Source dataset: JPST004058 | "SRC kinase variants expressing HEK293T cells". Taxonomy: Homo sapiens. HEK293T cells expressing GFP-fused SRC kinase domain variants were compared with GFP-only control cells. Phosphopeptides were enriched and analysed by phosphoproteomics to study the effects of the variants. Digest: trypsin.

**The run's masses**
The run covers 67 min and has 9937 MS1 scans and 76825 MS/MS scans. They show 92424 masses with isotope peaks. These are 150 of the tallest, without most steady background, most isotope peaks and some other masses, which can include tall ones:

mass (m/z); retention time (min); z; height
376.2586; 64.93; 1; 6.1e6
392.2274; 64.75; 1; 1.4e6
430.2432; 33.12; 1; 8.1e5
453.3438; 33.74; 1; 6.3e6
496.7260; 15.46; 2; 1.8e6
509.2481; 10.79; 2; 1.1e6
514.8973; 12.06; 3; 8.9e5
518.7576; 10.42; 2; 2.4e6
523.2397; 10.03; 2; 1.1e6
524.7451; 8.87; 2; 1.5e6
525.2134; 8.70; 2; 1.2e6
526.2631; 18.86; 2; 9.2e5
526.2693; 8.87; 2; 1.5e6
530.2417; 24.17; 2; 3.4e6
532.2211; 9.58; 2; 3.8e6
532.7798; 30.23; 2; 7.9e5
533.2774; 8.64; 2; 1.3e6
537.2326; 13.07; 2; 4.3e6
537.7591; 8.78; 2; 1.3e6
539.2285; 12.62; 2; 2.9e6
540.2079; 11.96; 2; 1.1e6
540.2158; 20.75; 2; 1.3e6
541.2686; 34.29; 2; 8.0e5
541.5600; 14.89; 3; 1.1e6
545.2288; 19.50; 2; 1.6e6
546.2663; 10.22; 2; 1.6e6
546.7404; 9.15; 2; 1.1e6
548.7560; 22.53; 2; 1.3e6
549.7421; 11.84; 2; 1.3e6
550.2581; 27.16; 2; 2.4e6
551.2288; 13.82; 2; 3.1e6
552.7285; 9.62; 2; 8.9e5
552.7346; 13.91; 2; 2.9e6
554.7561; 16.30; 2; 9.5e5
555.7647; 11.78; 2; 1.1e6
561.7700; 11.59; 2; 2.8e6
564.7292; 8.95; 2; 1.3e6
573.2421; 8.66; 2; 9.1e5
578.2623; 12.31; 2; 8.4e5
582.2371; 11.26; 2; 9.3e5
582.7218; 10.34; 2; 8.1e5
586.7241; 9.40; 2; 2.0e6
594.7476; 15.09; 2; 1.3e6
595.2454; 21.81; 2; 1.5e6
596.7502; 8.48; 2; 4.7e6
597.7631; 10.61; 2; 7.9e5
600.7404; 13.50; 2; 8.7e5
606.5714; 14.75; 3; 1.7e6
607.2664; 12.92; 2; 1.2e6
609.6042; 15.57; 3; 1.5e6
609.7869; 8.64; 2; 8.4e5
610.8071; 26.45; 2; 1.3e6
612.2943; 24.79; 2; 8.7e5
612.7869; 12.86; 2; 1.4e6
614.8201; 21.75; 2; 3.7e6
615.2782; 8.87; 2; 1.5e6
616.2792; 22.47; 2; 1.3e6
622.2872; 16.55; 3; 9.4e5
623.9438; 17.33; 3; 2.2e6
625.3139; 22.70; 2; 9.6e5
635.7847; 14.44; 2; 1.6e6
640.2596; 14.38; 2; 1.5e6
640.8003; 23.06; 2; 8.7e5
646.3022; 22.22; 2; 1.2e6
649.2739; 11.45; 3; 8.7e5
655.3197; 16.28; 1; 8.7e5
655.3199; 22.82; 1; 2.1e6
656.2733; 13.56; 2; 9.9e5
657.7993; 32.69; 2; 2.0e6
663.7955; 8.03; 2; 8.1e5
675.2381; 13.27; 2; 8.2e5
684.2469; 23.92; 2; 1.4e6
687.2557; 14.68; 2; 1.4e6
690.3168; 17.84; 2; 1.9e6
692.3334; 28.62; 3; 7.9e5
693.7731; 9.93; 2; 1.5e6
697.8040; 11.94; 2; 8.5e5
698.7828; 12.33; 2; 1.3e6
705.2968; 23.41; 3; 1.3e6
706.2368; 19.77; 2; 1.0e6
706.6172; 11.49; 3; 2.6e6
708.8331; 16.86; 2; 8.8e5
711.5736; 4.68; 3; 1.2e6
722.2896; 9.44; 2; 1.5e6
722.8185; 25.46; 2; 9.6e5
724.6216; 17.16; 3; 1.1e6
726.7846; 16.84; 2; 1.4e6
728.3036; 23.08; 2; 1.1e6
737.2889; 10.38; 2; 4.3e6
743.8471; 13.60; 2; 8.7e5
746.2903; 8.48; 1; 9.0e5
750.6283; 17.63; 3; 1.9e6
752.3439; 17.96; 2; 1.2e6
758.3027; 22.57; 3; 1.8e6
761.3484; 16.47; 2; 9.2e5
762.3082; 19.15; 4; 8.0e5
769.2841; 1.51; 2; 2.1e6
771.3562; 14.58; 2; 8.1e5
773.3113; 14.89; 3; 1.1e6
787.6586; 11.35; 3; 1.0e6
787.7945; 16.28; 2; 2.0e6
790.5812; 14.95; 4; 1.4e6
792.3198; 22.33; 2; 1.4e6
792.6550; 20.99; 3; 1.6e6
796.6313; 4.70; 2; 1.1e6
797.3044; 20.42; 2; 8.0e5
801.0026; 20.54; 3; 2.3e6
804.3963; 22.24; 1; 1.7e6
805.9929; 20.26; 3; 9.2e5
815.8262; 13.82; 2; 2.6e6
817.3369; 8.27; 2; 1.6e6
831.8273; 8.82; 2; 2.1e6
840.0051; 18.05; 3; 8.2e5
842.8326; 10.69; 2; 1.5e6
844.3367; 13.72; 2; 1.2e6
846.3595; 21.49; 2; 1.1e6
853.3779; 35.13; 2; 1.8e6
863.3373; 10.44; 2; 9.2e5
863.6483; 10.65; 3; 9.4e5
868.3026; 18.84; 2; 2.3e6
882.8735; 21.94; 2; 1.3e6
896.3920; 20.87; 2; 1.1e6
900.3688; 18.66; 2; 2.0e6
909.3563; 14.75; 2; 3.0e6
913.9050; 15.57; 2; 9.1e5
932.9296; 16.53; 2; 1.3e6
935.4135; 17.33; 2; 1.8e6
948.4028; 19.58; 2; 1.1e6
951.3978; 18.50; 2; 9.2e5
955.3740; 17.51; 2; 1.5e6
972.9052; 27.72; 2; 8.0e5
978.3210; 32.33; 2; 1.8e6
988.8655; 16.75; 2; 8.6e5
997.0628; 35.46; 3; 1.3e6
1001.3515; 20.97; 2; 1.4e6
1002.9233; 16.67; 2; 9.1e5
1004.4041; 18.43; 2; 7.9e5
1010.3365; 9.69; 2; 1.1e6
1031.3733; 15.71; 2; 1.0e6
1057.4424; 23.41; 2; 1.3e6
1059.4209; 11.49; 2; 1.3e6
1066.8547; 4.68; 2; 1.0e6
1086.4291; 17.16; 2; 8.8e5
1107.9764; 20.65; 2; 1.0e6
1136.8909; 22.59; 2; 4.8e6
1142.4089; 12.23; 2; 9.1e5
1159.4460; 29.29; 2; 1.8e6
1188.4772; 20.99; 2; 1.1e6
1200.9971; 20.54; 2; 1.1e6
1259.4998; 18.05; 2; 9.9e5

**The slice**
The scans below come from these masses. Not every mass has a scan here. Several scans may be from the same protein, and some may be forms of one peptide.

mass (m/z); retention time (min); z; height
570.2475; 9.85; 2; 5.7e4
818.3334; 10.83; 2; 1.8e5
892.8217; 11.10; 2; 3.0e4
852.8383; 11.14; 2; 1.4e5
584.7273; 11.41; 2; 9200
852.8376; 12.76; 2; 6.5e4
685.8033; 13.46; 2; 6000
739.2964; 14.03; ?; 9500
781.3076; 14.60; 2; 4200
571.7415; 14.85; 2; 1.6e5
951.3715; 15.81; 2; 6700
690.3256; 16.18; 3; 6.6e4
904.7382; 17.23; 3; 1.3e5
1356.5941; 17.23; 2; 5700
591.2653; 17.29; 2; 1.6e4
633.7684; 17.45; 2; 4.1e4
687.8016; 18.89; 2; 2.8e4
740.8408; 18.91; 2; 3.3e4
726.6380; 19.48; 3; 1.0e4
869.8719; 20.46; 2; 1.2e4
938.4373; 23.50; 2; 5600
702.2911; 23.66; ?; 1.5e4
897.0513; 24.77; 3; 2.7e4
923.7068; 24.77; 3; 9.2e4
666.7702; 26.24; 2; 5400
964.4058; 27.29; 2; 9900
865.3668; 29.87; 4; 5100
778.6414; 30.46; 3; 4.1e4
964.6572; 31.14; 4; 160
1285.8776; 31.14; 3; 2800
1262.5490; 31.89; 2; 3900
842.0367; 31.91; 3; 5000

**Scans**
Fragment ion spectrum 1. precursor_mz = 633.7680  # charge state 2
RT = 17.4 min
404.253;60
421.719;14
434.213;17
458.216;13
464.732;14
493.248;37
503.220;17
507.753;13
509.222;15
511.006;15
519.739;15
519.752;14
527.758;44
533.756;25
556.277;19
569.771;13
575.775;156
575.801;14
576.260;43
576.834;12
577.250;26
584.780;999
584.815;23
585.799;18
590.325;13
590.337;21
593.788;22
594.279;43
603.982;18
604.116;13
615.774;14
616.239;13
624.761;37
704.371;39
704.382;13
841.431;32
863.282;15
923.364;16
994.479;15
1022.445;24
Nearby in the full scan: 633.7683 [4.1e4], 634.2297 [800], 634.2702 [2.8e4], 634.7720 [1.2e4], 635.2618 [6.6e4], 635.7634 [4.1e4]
Matched peaks:
mz,ion
404.253,y4
590.325,y5
704.371,y6
841.431,y7
464.732,y8++
493.248,y9++
863.282,b8
527.758,y10-H3PO4++
556.277,y11-H3PO4++
923.364,b10-H3PO4
1022.445,b11-H3PO4
584.780,p-H3PO4++
624.761,p-H2O++
Sequence: GGS(ph)GSHNWGTVK 0.95
Source protein: SERPINE1 mRNA-binding protein 1 (SERBP1, Q8NC51)

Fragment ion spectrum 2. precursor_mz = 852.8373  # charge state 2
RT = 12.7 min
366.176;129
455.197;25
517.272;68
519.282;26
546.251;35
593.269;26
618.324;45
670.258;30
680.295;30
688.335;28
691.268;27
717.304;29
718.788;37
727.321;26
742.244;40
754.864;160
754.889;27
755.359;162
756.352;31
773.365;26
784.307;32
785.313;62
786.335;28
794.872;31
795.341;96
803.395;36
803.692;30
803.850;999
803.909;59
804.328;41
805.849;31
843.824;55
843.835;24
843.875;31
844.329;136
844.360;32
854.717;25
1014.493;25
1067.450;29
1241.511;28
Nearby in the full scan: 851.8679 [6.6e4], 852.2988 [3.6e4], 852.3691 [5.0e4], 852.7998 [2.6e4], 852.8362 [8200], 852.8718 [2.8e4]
Matched peaks:
mz,ion
517.272,y5
618.324,y6
785.313,y7
670.258,y12++
784.307,y14++
366.176,b3
1241.511,y12-H3PO4
593.269,b6-H3PO4
803.850,p-H3PO4++
843.835,p-H2O++
844.329,p-NH3++
Sequence: HEVSAS(ph)TQS(ph)TPASSR 0.40 or HEVS(ph)ASTQS(ph)TPASSR 0.30 or HEVSAST(ph)QS(ph)TPASSR 0.05
Same sequence; the site is what is uncertain.
Source protein: Spectrin beta chain, non-erythrocytic 1 (SPTBN1, Q01082), if the peptide is right

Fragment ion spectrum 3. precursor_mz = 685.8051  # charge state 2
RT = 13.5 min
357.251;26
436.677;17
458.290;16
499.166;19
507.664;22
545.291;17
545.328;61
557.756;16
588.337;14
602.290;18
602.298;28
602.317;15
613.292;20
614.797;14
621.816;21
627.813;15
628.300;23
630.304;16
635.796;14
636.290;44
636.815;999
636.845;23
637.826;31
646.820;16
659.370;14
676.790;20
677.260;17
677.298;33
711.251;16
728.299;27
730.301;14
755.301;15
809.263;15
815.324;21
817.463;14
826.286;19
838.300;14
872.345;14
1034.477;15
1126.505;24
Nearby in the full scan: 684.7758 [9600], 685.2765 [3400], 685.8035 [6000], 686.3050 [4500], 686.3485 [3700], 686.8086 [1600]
Matched peaks:
mz,ion
357.251,y3
458.290,y4
545.328,y5
545.291,y10++
602.298,y12++
711.251,b7
826.286,b8
728.299,b8-H3PO4
815.324,b9-H3PO4
499.166,b10-NH3++
1126.505,b12-H3PO4
636.815,p-H3PO4++
676.790,p-H2O++
677.298,p-NH3++
Sequence: S(ph)GGSGERN(deam)STPLK 0.45
Source protein: DNA-binding protein RFX5 (RFX5, P48382), if the peptide is right

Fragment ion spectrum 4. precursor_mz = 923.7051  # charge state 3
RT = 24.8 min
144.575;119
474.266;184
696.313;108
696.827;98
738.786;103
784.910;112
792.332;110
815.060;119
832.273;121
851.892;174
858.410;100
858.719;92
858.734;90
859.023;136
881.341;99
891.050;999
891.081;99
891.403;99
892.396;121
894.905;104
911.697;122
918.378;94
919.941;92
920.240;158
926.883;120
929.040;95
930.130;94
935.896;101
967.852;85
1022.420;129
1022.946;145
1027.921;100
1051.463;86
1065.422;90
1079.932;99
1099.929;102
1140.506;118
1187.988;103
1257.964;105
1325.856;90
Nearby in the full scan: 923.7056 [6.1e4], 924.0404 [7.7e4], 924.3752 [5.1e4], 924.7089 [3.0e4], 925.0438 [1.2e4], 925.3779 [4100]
Matched peaks:
mz,ion
474.266,y4
696.313,y12++
851.892,y15++
1022.420,y18++
1079.932,y19++
926.883,y16-NH3++
891.050,p-H3PO4+++
Sequence: TRS(ph)WDSSS(ph)PVDRPEPEAAS(ph)PTTR 0.30 or T(ph)RSWDSSS(ph)PVDRPEPEAAS(ph)PTTR 0.15
Same sequence; the site is what is uncertain.
Source protein: Zinc finger C3HC-type protein 1 (ZC3HC1, Q86WB0), if the peptide is right

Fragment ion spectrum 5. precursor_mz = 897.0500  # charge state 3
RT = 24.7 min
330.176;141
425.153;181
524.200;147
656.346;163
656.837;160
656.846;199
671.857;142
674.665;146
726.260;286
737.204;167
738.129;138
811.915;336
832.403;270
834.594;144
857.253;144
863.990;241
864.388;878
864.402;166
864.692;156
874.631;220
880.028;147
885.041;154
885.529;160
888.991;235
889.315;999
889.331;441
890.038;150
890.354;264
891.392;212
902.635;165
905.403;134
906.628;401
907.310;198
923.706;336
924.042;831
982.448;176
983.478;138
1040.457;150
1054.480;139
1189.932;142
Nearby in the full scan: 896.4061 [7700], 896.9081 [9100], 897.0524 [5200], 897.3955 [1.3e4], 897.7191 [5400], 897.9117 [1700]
Matched peaks:
mz,ion
832.403,y8
656.346,y12++
811.915,y15++
982.448,y18++
425.153,b3
726.260,b5
864.388,p-H3PO4+++
656.846,y12++ isotope
Sequence: TRS(ph)WDSSS(ph)PVDRPEPEAASPTTR 0.35 or T(ph)RSWDSSS(ph)PVDRPEPEAASPTTR 0.05 or TRS(ph)WDS(ph)SSPVDRPEPEAASPTTR 0.05
Same sequence; the site is what is uncertain.
Source protein: Zinc finger C3HC-type protein 1 (ZC3HC1, Q86WB0), if the peptide is right

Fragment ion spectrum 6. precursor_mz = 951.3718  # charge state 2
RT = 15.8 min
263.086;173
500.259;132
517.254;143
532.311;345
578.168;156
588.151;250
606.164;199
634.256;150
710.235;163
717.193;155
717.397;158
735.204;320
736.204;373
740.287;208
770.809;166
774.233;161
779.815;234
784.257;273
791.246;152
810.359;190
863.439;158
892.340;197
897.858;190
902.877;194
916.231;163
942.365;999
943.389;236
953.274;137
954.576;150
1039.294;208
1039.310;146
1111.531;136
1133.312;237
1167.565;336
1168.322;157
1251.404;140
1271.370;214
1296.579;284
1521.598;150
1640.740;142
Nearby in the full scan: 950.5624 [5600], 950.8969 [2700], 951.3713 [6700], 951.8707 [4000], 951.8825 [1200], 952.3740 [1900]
Matched peaks:
mz,ion
532.311,y5
863.439,y8
1296.579,y12
606.164,b4
735.204,b5
1039.294,b8
1168.322,b9
1521.598,y13-H2O
892.340,y15-NH3++
588.151,b4-H2O
717.193,b5-H2O
578.168,a4
942.365,p-H2O++
Sequence: TC(cam)TY(ph)EGC(cam)SETTSQVAK 0.90
Source protein: Regulatory factor X-associated protein (RFXAP, O00287)

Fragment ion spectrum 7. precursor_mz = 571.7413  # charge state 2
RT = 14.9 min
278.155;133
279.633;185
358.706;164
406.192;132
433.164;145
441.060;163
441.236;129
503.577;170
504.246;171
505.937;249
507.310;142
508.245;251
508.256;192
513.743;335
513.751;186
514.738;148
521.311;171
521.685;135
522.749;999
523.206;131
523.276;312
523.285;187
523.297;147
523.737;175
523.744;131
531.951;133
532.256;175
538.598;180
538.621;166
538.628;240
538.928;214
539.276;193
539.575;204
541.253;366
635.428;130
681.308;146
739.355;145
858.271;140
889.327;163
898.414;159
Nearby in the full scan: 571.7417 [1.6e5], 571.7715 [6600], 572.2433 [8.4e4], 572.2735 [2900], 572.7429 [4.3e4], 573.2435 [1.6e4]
Matched peaks:
mz,ion
278.155,y2
504.246,y4
889.327,y7
433.164,b7++
541.253,b5-H3PO4
522.749,p-H3PO4++
Sequence: RPMSS(ph)PEMK 0.75 or RPMS(ph)SPEMK 0.10
Same sequence; the site is what is uncertain.
Source protein: Host cell factor 1 (HCFC1, P51610)

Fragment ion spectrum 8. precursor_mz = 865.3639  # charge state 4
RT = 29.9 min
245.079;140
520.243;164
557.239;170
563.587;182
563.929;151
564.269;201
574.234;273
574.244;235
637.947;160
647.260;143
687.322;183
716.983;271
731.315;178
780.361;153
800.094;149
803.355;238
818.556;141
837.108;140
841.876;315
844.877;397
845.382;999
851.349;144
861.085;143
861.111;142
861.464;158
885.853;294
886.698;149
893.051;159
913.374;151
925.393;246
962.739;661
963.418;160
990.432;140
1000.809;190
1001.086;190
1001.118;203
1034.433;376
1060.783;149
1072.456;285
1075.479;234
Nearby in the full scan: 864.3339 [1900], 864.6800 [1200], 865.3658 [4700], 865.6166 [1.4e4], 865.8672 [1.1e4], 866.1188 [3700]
Matched peaks:
mz,ion
844.877,y15++
563.587,y15+++
716.983,y19+++
1034.433,y27+++
245.079,b2
574.234,b5
687.322,b6
913.374,b8-NH3
861.111,p-NH3++++
Sequence: DELTDLDQS(ph)NVTEETPEGEEHHPVADTENK 0.35 or DELTDLDQSNVTEET(ph)PEGEEHHPVADTENK 0.15 or DELTDLDQSNVT(ph)EETPEGEEHHPVADTENK 0.10
Same sequence; the site is what is uncertain.
Source protein: a variant or close relative of SERPINE1 mRNA-binding protein 1 (SERBP1, Q8NC51), if the peptide is right

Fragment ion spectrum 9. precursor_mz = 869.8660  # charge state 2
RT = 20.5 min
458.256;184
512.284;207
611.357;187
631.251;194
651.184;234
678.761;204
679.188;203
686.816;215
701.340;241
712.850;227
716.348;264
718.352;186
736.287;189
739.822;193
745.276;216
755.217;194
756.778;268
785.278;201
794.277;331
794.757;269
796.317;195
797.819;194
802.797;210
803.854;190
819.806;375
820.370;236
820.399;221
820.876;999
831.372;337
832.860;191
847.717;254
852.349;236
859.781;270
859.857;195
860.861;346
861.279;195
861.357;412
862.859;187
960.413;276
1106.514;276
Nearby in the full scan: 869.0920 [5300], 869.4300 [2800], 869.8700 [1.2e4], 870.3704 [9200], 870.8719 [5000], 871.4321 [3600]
Matched peaks:
mz,ion
512.284,y4
611.357,y5
712.850,y13-H3PO4++
820.876,p-H3PO4++
860.861,p-H2O++
861.357,p-NH3++
Sequence: SENNSSNS(ph)DIVHVEK 0.25 or SENNSS(ph)NSDIVHVEK 0.15 or SENNS(ph)SNSDIVHVEK 0.10 or S(ph)ENNSSNSDIVHVEK 0.05
Same sequence; the site is what is uncertain.
Source protein: Bcl-2-like protein 13 (BCL2L13, Q9BXK5), if the peptide is right

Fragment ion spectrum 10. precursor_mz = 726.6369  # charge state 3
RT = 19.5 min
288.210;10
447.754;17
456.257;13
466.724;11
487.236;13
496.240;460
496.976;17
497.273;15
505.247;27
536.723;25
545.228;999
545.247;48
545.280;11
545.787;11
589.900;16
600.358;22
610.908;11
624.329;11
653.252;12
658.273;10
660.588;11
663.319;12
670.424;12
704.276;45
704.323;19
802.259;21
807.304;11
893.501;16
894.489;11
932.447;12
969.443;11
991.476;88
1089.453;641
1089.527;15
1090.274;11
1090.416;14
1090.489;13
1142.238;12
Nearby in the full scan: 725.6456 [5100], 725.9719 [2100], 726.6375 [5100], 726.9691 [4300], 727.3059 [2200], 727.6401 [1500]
Matched peaks: none made
Sequence: not identified

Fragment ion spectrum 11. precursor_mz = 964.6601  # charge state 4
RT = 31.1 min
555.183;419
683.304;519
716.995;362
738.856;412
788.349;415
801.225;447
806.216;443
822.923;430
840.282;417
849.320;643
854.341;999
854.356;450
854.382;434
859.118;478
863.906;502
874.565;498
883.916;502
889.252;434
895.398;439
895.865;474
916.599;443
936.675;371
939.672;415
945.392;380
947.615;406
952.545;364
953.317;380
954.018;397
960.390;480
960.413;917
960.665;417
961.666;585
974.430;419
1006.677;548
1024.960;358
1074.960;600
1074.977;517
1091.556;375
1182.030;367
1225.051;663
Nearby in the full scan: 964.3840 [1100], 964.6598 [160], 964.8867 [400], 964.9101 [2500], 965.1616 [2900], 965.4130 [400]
Matched peaks:
mz,ion
895.398,y16++
683.304,y18+++
1074.977,y19++
716.995,y19+++
1225.051,y22++
849.320,b6
555.183,b4-NH3
960.413,p-NH3++++
960.665,p-NH3++++ isotope
Sequence: QISY(ph)NYSDLDQSNVTEETPEGEEHHPVADTENK 0.35 or QISYNY(ph)SDLDQSNVTEETPEGEEHHPVADTENK 0.20
Same sequence; the site is what is uncertain.
Source protein: SERPINE1 mRNA-binding protein 1 (SERBP1, Q8NC51), if the peptide is right

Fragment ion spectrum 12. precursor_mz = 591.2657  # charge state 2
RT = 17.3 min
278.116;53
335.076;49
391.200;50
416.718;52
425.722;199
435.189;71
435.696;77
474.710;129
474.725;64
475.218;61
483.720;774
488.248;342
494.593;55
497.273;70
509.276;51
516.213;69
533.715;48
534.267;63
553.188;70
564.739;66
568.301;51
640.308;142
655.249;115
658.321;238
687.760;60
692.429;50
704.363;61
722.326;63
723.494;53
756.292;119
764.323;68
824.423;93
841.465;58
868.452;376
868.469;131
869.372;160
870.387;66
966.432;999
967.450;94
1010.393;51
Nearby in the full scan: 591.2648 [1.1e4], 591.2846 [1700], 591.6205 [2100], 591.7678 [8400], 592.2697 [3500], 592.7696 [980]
Matched peaks:
mz,ion
391.200,y3
488.248,y4
655.249,y5
756.292,y6
869.372,y7
435.189,y7++
966.432,y8
483.720,y8++
658.321,y6-H3PO4
868.452,y8-H3PO4
474.710,y8-H2O++
509.276,b5-H2O
Sequence: SQPLTS(ph)PESR 0.98
Source protein: Utrophin (UTRN, P46939)

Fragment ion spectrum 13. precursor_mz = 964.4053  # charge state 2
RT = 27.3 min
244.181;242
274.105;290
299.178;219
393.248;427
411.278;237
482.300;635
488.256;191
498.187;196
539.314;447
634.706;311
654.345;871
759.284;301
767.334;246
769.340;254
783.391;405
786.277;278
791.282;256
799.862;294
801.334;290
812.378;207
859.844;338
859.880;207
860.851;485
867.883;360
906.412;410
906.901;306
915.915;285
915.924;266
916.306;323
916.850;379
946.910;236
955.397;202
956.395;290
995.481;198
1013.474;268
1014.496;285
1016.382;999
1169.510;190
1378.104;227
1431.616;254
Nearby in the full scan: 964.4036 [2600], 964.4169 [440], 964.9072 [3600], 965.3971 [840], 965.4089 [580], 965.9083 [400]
Matched peaks:
mz,ion
498.187,y4
786.277,y6
1016.382,y8
759.284,y13++
482.300,b5
539.314,b6
654.345,b7
783.391,b8
1013.474,b10
393.248,b4-H2O
995.481,b10-H2O
955.397,p-H2O++
Sequence: PLSLAGDEETEC(cam)QSS(ph)PK 0.80 or PLSLAGDEETEC(cam)QS(ph)SPK 0.20
Same sequence; the site is what is uncertain.
Source protein: tRNA 2'-phosphotransferase 1 (TRPT1, Q86TN4)

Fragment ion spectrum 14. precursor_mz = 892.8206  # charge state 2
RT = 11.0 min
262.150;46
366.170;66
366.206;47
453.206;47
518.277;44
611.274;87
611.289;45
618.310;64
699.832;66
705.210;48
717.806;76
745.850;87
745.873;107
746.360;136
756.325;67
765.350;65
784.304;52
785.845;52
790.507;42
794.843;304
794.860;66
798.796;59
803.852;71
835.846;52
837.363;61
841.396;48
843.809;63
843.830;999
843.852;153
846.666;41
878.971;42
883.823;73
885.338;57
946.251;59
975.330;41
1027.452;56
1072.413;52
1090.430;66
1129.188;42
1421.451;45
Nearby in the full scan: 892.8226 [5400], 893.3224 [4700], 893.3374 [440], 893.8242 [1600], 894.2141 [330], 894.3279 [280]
Matched peaks:
mz,ion
262.150,y2
366.170,b3
453.206,b4
611.274,b6
975.330,y8-H3PO4
1090.430,b10-H3PO4
843.830,p-H3PO4++
883.823,p-H2O++
Sequence: HEVSASTQS(ph)T(ph)PAS(ph)SR 0.30 or HEVSASTQS(ph)T(ph)PASS(ph)R 0.10 or HEVSAST(ph)QST(ph)PAS(ph)SR 0.05
Same sequence; the site is what is uncertain.
Source protein: Spectrin beta chain, non-erythrocytic 1 (SPTBN1, Q01082), if the peptide is right

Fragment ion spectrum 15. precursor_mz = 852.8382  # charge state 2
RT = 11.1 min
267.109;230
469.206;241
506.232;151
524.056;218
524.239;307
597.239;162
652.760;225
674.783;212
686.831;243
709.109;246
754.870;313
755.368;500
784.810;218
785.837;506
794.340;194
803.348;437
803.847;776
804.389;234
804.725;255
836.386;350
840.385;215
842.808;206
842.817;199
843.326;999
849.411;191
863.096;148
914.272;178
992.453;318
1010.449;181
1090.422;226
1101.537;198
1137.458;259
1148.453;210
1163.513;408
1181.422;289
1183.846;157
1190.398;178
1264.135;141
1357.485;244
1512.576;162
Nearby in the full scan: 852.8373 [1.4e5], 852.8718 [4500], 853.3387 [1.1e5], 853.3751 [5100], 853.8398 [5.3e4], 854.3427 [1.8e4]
Matched peaks:
mz,ion
597.239,y5
1181.422,y10
267.109,b2
840.385,b8
506.232,b5-H2O
1010.449,b10-H3PO4
1090.422,b10-H2O
803.847,p-H3PO4++
Sequence: HEVSASTQST(ph)PAS(ph)SR 0.30 or HEVSASTQST(ph)PASS(ph)R 0.25 or HEVSASTQS(ph)TPAS(ph)SR 0.15 or HEVSASTQS(ph)TPASS(ph)R 0.10
Same sequence; the site is what is uncertain.
Source protein: Spectrin beta chain, non-erythrocytic 1 (SPTBN1, Q01082)

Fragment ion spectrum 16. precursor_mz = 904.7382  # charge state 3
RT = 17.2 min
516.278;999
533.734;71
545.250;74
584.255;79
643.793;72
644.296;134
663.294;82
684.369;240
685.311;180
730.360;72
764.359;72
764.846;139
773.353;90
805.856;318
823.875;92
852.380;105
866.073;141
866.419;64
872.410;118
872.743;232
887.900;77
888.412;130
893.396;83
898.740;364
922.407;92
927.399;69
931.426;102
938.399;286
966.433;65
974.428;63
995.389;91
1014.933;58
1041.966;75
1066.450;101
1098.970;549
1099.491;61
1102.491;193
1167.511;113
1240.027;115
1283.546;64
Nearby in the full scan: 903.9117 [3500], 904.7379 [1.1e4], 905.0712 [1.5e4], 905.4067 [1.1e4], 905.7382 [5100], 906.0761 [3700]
Matched peaks:
mz,ion
516.278,y5
684.369,y7
938.399,y9
1066.450,y10
533.734,y10++
1167.511,y11
584.255,y11++
663.294,y13++
805.856,y16++
927.399,y18++
730.360,b6
974.428,b8
1102.491,b9
643.793,b11++
773.353,b14++
823.875,b15++
887.900,b16++
931.426,b17++
1014.933,b18++
1098.970,b20++
1240.027,b23++
1283.546,b24++
685.311,b12-H2O++
764.359,b14-H2O++
764.846,b14-NH3++
922.407,b17-H2O++
898.740,p-H2O+++
Sequence: TEIKEEEDQPSTSATQSS(ph)PAPGQSK 0.85 or TEIKEEEDQPSTSATQS(ph)SPAPGQSK 0.15
Same sequence; the site is what is uncertain.
Source protein: Histone acetyltransferase p300 (EP300, Q09472)

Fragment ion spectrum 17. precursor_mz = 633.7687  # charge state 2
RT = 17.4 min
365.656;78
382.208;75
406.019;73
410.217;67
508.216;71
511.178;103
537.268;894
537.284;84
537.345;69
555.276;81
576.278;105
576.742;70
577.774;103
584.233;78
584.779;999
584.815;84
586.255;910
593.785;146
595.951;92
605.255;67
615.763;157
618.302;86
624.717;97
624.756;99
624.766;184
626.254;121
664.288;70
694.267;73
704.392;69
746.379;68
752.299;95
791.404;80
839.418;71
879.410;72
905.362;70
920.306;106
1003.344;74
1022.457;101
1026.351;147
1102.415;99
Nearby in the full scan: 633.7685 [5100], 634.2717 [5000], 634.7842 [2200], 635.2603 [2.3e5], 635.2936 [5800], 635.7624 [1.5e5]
Matched peaks:
mz,ion
576.742,y10++
605.255,y11++
920.306,b9
511.178,b10++
1003.344,b10-H2O
1022.457,b11-H3PO4
1102.415,b11-H2O
584.779,p-H3PO4++
624.766,p-H2O++
Sequence: GGSGS(ph)HNWGTVK 0.65 or GGS(ph)GSHNWGTVK 0.20
Same sequence; the site is what is uncertain.
Source protein: SERPINE1 mRNA-binding protein 1 (SERBP1, Q8NC51)

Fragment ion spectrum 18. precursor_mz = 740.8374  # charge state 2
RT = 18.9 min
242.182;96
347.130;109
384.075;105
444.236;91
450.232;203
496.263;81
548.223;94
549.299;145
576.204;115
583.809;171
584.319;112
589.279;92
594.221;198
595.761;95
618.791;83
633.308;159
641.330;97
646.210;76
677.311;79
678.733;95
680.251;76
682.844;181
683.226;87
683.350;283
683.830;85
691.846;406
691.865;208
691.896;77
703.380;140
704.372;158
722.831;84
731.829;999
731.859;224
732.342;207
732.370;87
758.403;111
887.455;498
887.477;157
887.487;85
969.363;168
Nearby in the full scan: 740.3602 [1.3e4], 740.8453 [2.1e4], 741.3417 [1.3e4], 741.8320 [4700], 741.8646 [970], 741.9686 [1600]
Matched peaks:
mz,ion
703.380,y6
887.455,y8
444.236,y8++
549.299,y10++
384.075,b3
594.221,b5
583.809,y11-H3PO4++
576.204,b5-H2O
618.791,b12-H3PO4++
691.846,p-H3PO4++
731.829,p-H2O++
Sequence: ESS(ph)PIPSPTSDRK 0.85 or ES(ph)SPIPSPTSDRK 0.05
Same sequence; the site is what is uncertain.
Source protein: Spectrin beta chain, non-erythrocytic 1 (SPTBN1, Q01082)

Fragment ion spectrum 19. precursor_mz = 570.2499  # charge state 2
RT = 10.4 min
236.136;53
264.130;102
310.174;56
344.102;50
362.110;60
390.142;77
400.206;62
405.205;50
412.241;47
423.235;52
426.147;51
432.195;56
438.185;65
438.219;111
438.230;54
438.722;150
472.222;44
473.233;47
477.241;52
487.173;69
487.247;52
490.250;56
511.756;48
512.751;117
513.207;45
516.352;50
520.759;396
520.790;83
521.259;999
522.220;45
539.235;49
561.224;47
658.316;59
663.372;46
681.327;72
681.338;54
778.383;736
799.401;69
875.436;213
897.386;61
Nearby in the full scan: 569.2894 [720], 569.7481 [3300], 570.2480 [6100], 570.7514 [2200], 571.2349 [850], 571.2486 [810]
Matched peaks:
mz,ion
264.130,y5++
681.327,y7
778.383,y8
875.436,y9
438.219,y9++
362.110,b3
344.102,b3-H2O
521.259,p-H3PO4++
Sequence: S(ph)PPPGPDGHAK 0.90
Source protein: tRNA (guanine-N(7)-)-methyltransferase non-catalytic subunit WDR4 (WDR4, P57081)

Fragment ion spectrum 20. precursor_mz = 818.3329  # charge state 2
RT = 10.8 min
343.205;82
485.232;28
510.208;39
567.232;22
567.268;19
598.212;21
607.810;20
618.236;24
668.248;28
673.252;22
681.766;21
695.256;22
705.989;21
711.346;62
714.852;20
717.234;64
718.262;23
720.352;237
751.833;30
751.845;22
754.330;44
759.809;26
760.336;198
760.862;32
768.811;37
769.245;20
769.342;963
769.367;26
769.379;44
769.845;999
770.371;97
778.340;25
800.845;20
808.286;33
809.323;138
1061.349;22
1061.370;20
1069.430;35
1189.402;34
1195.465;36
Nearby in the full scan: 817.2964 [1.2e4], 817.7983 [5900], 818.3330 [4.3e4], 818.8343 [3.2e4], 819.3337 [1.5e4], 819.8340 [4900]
Matched peaks:
mz,ion
343.205,y3
510.208,y4
567.232,y5
681.766,y12++
1069.430,b10
673.252,y12-NH3++
1195.465,b12-H3PO4
769.342,p-H3PO4++
809.323,p-H2O++
769.845,p-H3PO4++ isotope
Sequence: SSVQGAS(ph)SREGS(ph)PAR 0.30 or SSVQGASS(ph)REGS(ph)PAR 0.25 or S(ph)SVQGASSREGS(ph)PAR 0.20 or SS(ph)VQGASSREGS(ph)PAR 0.15
Same sequence; the site is what is uncertain.
Source protein: BAG family molecular chaperone regulator 3 (BAG3, O95817)

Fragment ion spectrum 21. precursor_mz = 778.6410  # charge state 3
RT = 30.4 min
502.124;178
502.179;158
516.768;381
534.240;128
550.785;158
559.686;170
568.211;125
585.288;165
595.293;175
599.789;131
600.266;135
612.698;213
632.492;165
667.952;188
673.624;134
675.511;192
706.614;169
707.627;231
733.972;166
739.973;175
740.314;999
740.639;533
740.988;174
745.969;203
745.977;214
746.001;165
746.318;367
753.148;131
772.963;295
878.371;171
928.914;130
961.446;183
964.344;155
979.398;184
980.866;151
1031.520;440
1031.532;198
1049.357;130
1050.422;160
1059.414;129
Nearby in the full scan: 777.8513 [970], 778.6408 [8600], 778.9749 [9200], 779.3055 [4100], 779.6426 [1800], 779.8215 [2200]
Matched peaks:
mz,ion
1031.520,y9
1059.414,y18++
706.614,y18+++
1049.357,b9
550.785,y10-H3PO4++
928.914,y17-H3PO4++
1050.422,y18-H2O++
559.686,b10-H2O++
964.344,b17-H2O++
745.977,p-H3PO4+++
772.963,p-NH3+++
746.318,p-H3PO4+++ isotope
Sequence: DTYS(ph)DRSGSSS(ph)PDSEITELK 0.20 or DTY(ph)SDRSGSSS(ph)PDSEITELK 0.20 or DTYSDRS(ph)GSSS(ph)PDSEITELK 0.15 or DTYSDRSGS(ph)SS(ph)PDSEITELK 0.05
Same sequence; the site is what is uncertain.
Source protein: CTP synthase 1 (CTPS1, P17812), if the peptide is right

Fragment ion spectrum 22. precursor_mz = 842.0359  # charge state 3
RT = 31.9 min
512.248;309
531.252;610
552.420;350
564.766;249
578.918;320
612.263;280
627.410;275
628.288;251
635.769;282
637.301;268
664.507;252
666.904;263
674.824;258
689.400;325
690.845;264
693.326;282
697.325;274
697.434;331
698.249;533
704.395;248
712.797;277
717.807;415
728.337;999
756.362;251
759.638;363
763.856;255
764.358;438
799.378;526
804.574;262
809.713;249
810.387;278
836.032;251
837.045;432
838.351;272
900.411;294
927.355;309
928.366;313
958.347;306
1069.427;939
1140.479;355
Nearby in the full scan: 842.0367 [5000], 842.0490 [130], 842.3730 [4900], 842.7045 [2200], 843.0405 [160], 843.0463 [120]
Matched peaks:
mz,ion
531.252,y5
698.249,y6
927.355,y8
1069.427,y10
1140.479,y11
728.337,y7-H3PO4
900.411,y9-H3PO4
763.856,y15-H3PO4++
836.032,p-H2O+++
764.358,y15-H3PO4++ isotope
928.366,y8 isotope
Sequence: LGLGLDDESNNQQAAATQS(ph)PGDSR 0.90
Source protein: Histone acetyltransferase p300 (EP300, Q09472)

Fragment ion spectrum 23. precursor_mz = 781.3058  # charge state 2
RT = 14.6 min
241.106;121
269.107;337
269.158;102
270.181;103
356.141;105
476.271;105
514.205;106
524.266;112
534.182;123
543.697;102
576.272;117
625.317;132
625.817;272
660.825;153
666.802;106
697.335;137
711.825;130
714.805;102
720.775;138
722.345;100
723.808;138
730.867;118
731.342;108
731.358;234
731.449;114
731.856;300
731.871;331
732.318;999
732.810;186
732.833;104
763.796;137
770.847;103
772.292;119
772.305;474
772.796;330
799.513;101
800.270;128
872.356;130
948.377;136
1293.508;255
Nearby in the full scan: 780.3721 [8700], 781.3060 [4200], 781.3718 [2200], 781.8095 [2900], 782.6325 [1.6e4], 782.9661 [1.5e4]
Matched peaks:
mz,ion
476.271,y4
1293.508,y12
269.107,b2
356.141,b3
514.205,b5
666.802,y13-H3PO4++
732.318,p-H3PO4++
772.305,p-H2O++
772.796,p-NH3++
Sequence: MHSTGTGS(ph)SC(cam)DLTK 0.35 or MHSTGTGSS(ph)C(cam)DLTK 0.30 or MHSTGT(ph)GSSC(cam)DLTK 0.20
Same sequence; the site is what is uncertain.
Source protein: Rho GTPase-activating protein 31 (ARHGAP31, Q2M1Z3)

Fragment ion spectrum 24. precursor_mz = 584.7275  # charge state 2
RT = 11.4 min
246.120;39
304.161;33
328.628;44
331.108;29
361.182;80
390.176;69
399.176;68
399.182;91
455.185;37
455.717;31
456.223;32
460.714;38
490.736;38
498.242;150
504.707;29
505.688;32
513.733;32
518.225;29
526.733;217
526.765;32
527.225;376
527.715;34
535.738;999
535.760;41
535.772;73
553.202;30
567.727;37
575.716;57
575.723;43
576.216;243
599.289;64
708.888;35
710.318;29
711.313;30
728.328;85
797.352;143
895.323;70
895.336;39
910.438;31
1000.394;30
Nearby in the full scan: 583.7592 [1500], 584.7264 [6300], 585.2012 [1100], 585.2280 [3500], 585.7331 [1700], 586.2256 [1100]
Matched peaks:
mz,ion
304.161,y2
361.182,y3
498.242,y4
599.289,y5
728.328,y6
895.336,y7
504.707,y8++
710.318,y6-H2O
711.313,y6-NH3
797.352,y7-H3PO4
399.182,y7-H3PO4++
910.438,y8-H3PO4
455.717,y8-H3PO4++
535.738,p-H3PO4++
575.723,p-H2O++
576.216,p-NH3++
456.223,y8-H3PO4++ isotope
Sequence: C(cam)LS(ph)ETHGER 0.99
Source protein: E3 SUMO-protein ligase CBX4 (CBX4, O00257)

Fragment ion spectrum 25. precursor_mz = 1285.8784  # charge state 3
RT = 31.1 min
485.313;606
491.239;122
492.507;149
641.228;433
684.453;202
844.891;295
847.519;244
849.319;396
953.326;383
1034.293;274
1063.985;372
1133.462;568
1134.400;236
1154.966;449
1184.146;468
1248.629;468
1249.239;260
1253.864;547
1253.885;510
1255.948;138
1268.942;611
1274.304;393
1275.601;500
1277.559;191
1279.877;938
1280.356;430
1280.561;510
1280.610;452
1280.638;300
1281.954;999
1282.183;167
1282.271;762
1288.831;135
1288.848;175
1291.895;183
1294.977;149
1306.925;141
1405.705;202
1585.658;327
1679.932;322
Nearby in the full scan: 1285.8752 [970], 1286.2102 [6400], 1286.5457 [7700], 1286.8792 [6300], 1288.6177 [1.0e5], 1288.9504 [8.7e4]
Matched peaks:
mz,ion
491.239,y4
844.891,y15++
1585.658,y28++
849.319,b6
1280.561,y23-NH3++
1279.877,p-H2O+++
Sequence: QISY(ph)NYSDLDQSNVTEETPEGEEHHPVADTENK 0.35 or QISYNY(ph)SDLDQSNVTEETPEGEEHHPVADTENK 0.20
Same sequence; the site is what is uncertain.
Source protein: SERPINE1 mRNA-binding protein 1 (SERBP1, Q8NC51), if the peptide is right

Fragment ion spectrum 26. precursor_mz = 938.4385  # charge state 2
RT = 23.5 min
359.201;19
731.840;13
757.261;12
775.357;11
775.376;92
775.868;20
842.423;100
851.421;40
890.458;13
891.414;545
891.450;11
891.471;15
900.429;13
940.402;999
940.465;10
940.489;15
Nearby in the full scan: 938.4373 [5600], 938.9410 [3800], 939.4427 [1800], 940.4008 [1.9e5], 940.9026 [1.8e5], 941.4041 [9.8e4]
Matched peaks:
mz,ion
731.840,y13++
775.357,b8
Sequence: GPASTPTYS(ph)PAPTQPAPR 0.45 or GPASTPTYSPAPT(ph)QPAPR 0.10
Same sequence; the site is what is uncertain.
Source protein: Coiled-coil and C2 domain-containing protein 1A (CC2D1A, Q6P1N0), if the peptide is right

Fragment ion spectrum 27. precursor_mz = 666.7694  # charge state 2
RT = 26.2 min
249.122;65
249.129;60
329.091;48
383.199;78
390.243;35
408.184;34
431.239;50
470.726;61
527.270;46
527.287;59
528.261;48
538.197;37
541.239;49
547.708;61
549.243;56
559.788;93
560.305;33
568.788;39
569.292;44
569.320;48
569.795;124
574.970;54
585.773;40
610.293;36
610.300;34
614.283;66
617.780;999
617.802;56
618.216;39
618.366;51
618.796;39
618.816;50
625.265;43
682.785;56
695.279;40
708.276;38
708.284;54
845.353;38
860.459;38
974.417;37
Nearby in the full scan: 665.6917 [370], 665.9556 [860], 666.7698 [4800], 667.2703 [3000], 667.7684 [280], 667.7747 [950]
Matched peaks:
mz,ion
625.265,y5
527.270,b4
708.276,b5
527.287,y5-H3PO4
708.284,y6-H3PO4
845.353,y7-H3PO4
610.300,b5-H3PO4
249.122,a2
617.780,p-H3PO4++
Sequence: FEIHT(ph)PVS(ph)DK 0.90
Source protein: Transcription termination factor 1 (TTF1, Q15361)

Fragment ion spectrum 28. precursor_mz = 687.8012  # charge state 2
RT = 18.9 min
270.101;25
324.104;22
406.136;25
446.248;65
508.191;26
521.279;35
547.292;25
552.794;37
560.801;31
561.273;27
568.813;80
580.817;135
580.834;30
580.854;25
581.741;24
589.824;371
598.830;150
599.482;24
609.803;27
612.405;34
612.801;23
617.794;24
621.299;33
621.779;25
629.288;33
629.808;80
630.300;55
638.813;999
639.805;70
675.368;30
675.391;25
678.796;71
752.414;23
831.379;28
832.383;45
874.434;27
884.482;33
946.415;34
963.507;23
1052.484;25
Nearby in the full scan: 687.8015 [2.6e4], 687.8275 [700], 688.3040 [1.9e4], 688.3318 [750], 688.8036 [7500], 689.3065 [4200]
Matched peaks:
mz,ion
446.248,y3
561.273,y4
831.379,b7-H3PO4
638.813,p-H3PO4++
678.796,p-H2O++
Sequence: (ac)-FSWLGT(ph)DDRR 0.55 or (ac)-FS(ph)WLGTDDRR 0.05
Same sequence; the site is what is uncertain.
Source protein: EH domain-containing protein 3 (EHD3, Q9NZN3), if the peptide is right

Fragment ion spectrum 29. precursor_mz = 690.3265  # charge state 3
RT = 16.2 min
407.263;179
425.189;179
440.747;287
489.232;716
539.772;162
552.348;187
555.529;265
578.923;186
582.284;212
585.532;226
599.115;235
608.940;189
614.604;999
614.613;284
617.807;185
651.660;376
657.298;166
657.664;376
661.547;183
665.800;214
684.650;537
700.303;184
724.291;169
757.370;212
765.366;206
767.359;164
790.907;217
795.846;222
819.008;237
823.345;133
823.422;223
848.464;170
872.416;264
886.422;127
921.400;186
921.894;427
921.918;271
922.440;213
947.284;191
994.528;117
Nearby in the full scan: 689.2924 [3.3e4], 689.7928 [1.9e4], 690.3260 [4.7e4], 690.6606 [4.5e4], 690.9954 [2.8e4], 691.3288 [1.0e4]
Matched peaks:
mz,ion
489.232,y8++
823.345,y16++
921.400,y18++
614.604,y18+++
657.298,y19+++
552.348,b6
872.416,y18-H3PO4++
407.263,b4-NH3
994.528,b12-H3PO4
657.664,p-H3PO4+++
684.650,p-NH3+++
Sequence: VKPVGAAGGSST(ph)PS(ph)PRPSTR 0.20 or VKPVGAAGGS(ph)STPS(ph)PRPSTR 0.10 or VKPVGAAGGSS(ph)TPS(ph)PRPSTR 0.10 or VKPVGAAGGSST(ph)PSPRPS(ph)TR 0.05
Same sequence; the site is what is uncertain.
Source protein: Killer cell lectin-like receptor subfamily G member 2 (KLRG2, A4D1S0), if the peptide is right

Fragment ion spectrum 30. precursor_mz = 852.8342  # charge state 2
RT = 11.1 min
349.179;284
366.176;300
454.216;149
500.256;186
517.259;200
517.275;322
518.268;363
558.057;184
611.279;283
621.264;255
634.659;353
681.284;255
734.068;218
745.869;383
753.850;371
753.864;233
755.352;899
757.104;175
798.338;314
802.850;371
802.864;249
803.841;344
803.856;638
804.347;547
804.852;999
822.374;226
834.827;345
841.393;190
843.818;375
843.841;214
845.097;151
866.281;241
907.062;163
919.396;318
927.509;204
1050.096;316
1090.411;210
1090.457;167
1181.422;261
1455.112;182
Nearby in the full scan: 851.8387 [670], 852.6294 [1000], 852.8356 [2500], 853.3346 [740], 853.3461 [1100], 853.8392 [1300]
Matched peaks:
mz,ion
349.179,y3
517.275,y5
1181.422,y10
366.176,b3
611.279,b6
621.264,y12-H3PO4++
822.374,b8-H2O
1090.411,b10-H3PO4
803.841,p-H3PO4++
843.841,p-H2O++
804.347,p-H3PO4++ isotope
804.852,p-H3PO4++ 2nd isotope
Sequence: HEVSASTQS(ph)T(ph)PASSR 0.55 or HEVSAST(ph)QST(ph)PASSR 0.20 or HEVSAST(ph)QS(ph)TPASSR 0.05
Same sequence; the site is what is uncertain.
Source protein: Spectrin beta chain, non-erythrocytic 1 (SPTBN1, Q01082), if the peptide is right

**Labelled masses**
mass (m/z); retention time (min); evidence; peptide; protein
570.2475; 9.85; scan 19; S(ph)PPPGPDGHAK; WDR4
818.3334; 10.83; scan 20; SSVQGAS(ph)SREGS(ph)PAR (site uncertain); BAG3
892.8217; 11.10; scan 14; HEVSASTQS(ph)T(ph)PAS(ph)SR (only a guess); SPTBN1, if the peptide is right
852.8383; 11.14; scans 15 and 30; HEVSASTQS(ph)T(ph)PASSR (uncertain); SPTBN1, if the peptide is right
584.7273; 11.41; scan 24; C(cam)LS(ph)ETHGER; CBX4
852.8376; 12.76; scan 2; HEVSAS(ph)TQS(ph)TPASSR (only a guess); SPTBN1, if the peptide is right
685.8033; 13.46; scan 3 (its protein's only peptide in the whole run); S(ph)GGSGERN(deam)STPLK (only a guess); RFX5, if the peptide is right (rests on one peptide)
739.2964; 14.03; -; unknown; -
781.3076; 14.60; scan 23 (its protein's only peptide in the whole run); MHSTGTGS(ph)SC(cam)DLTK (site uncertain); ARHGAP31 (rests on one peptide)
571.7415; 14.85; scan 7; RPMSS(ph)PEMK (site uncertain); HCFC1
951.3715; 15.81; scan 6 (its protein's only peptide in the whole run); TC(cam)TY(ph)EGC(cam)SETTSQVAK; RFXAP (rests on one peptide)
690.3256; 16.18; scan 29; VKPVGAAGGSST(ph)PS(ph)PRPSTR (only a guess); KLRG2, if the peptide is right
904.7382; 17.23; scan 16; TEIKEEEDQPSTSATQSS(ph)PAPGQSK (site uncertain); EP300
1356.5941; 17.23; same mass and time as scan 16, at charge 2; TEIKEEEDQPSTSATQSS(ph)PAPGQSK (site uncertain); EP300
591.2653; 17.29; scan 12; SQPLTS(ph)PESR; UTRN
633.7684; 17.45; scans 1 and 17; GGS(ph)GSHNWGTVK; SERBP1
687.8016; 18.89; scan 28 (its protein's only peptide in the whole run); (ac)-FSWLGT(ph)DDRR (uncertain); EHD3, if the peptide is right (rests on one peptide)
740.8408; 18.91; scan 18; ESS(ph)PIPSPTSDRK (site uncertain); SPTBN1
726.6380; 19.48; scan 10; unknown; -
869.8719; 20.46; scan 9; SENNSSNS(ph)DIVHVEK (only a guess); BCL2L13, if the peptide is right
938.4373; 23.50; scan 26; GPASTPTYS(ph)PAPTQPAPR (only a guess); CC2D1A, if the peptide is right
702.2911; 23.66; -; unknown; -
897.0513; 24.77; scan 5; TRS(ph)WDSSS(ph)PVDRPEPEAASPTTR (only a guess); ZC3HC1, if the peptide is right
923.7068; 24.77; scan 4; TRS(ph)WDSSS(ph)PVDRPEPEAAS(ph)PTTR (only a guess); ZC3HC1, if the peptide is right
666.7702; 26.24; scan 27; FEIHT(ph)PVS(ph)DK; TTF1
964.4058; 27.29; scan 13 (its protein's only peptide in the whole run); PLSLAGDEETEC(cam)QSS(ph)PK (site uncertain); TRPT1 (rests on one peptide)
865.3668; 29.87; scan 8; DELTDLDQS(ph)NVTEETPEGEEHHPVADTENK (only a guess); a variant or close relative of SERBP1, if the peptide is right
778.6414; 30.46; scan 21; DTYS(ph)DRSGSSS(ph)PDSEITELK (only a guess); CTPS1, if the peptide is right
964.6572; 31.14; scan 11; QISY(ph)NYSDLDQSNVTEETPEGEEHHPVADTENK (only a guess); SERBP1, if the peptide is right
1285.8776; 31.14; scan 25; QISY(ph)NYSDLDQSNVTEETPEGEEHHPVADTENK (only a guess); SERBP1, if the peptide is right
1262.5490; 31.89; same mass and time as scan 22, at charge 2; LGLGLDDESNNQQAAATQS(ph)PGDSR; EP300
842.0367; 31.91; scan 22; LGLGLDDESNNQQAAATQS(ph)PGDSR; EP300

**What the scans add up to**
- Scans 15 and 18: 2 peptides of Spectrin beta chain, non-erythrocytic 1 (SPTBN1, Q01082). These scans cover residues 2163-2175 and 2311-2325 of its 2364 residues. Scans 2, 14 and 30 may belong here too.
- Scans 16 and 22: 2 peptides of Histone acetyltransferase p300 (EP300, Q09472). These scans cover residues 1021-1045 and 1708-1731 of its 2414 residues.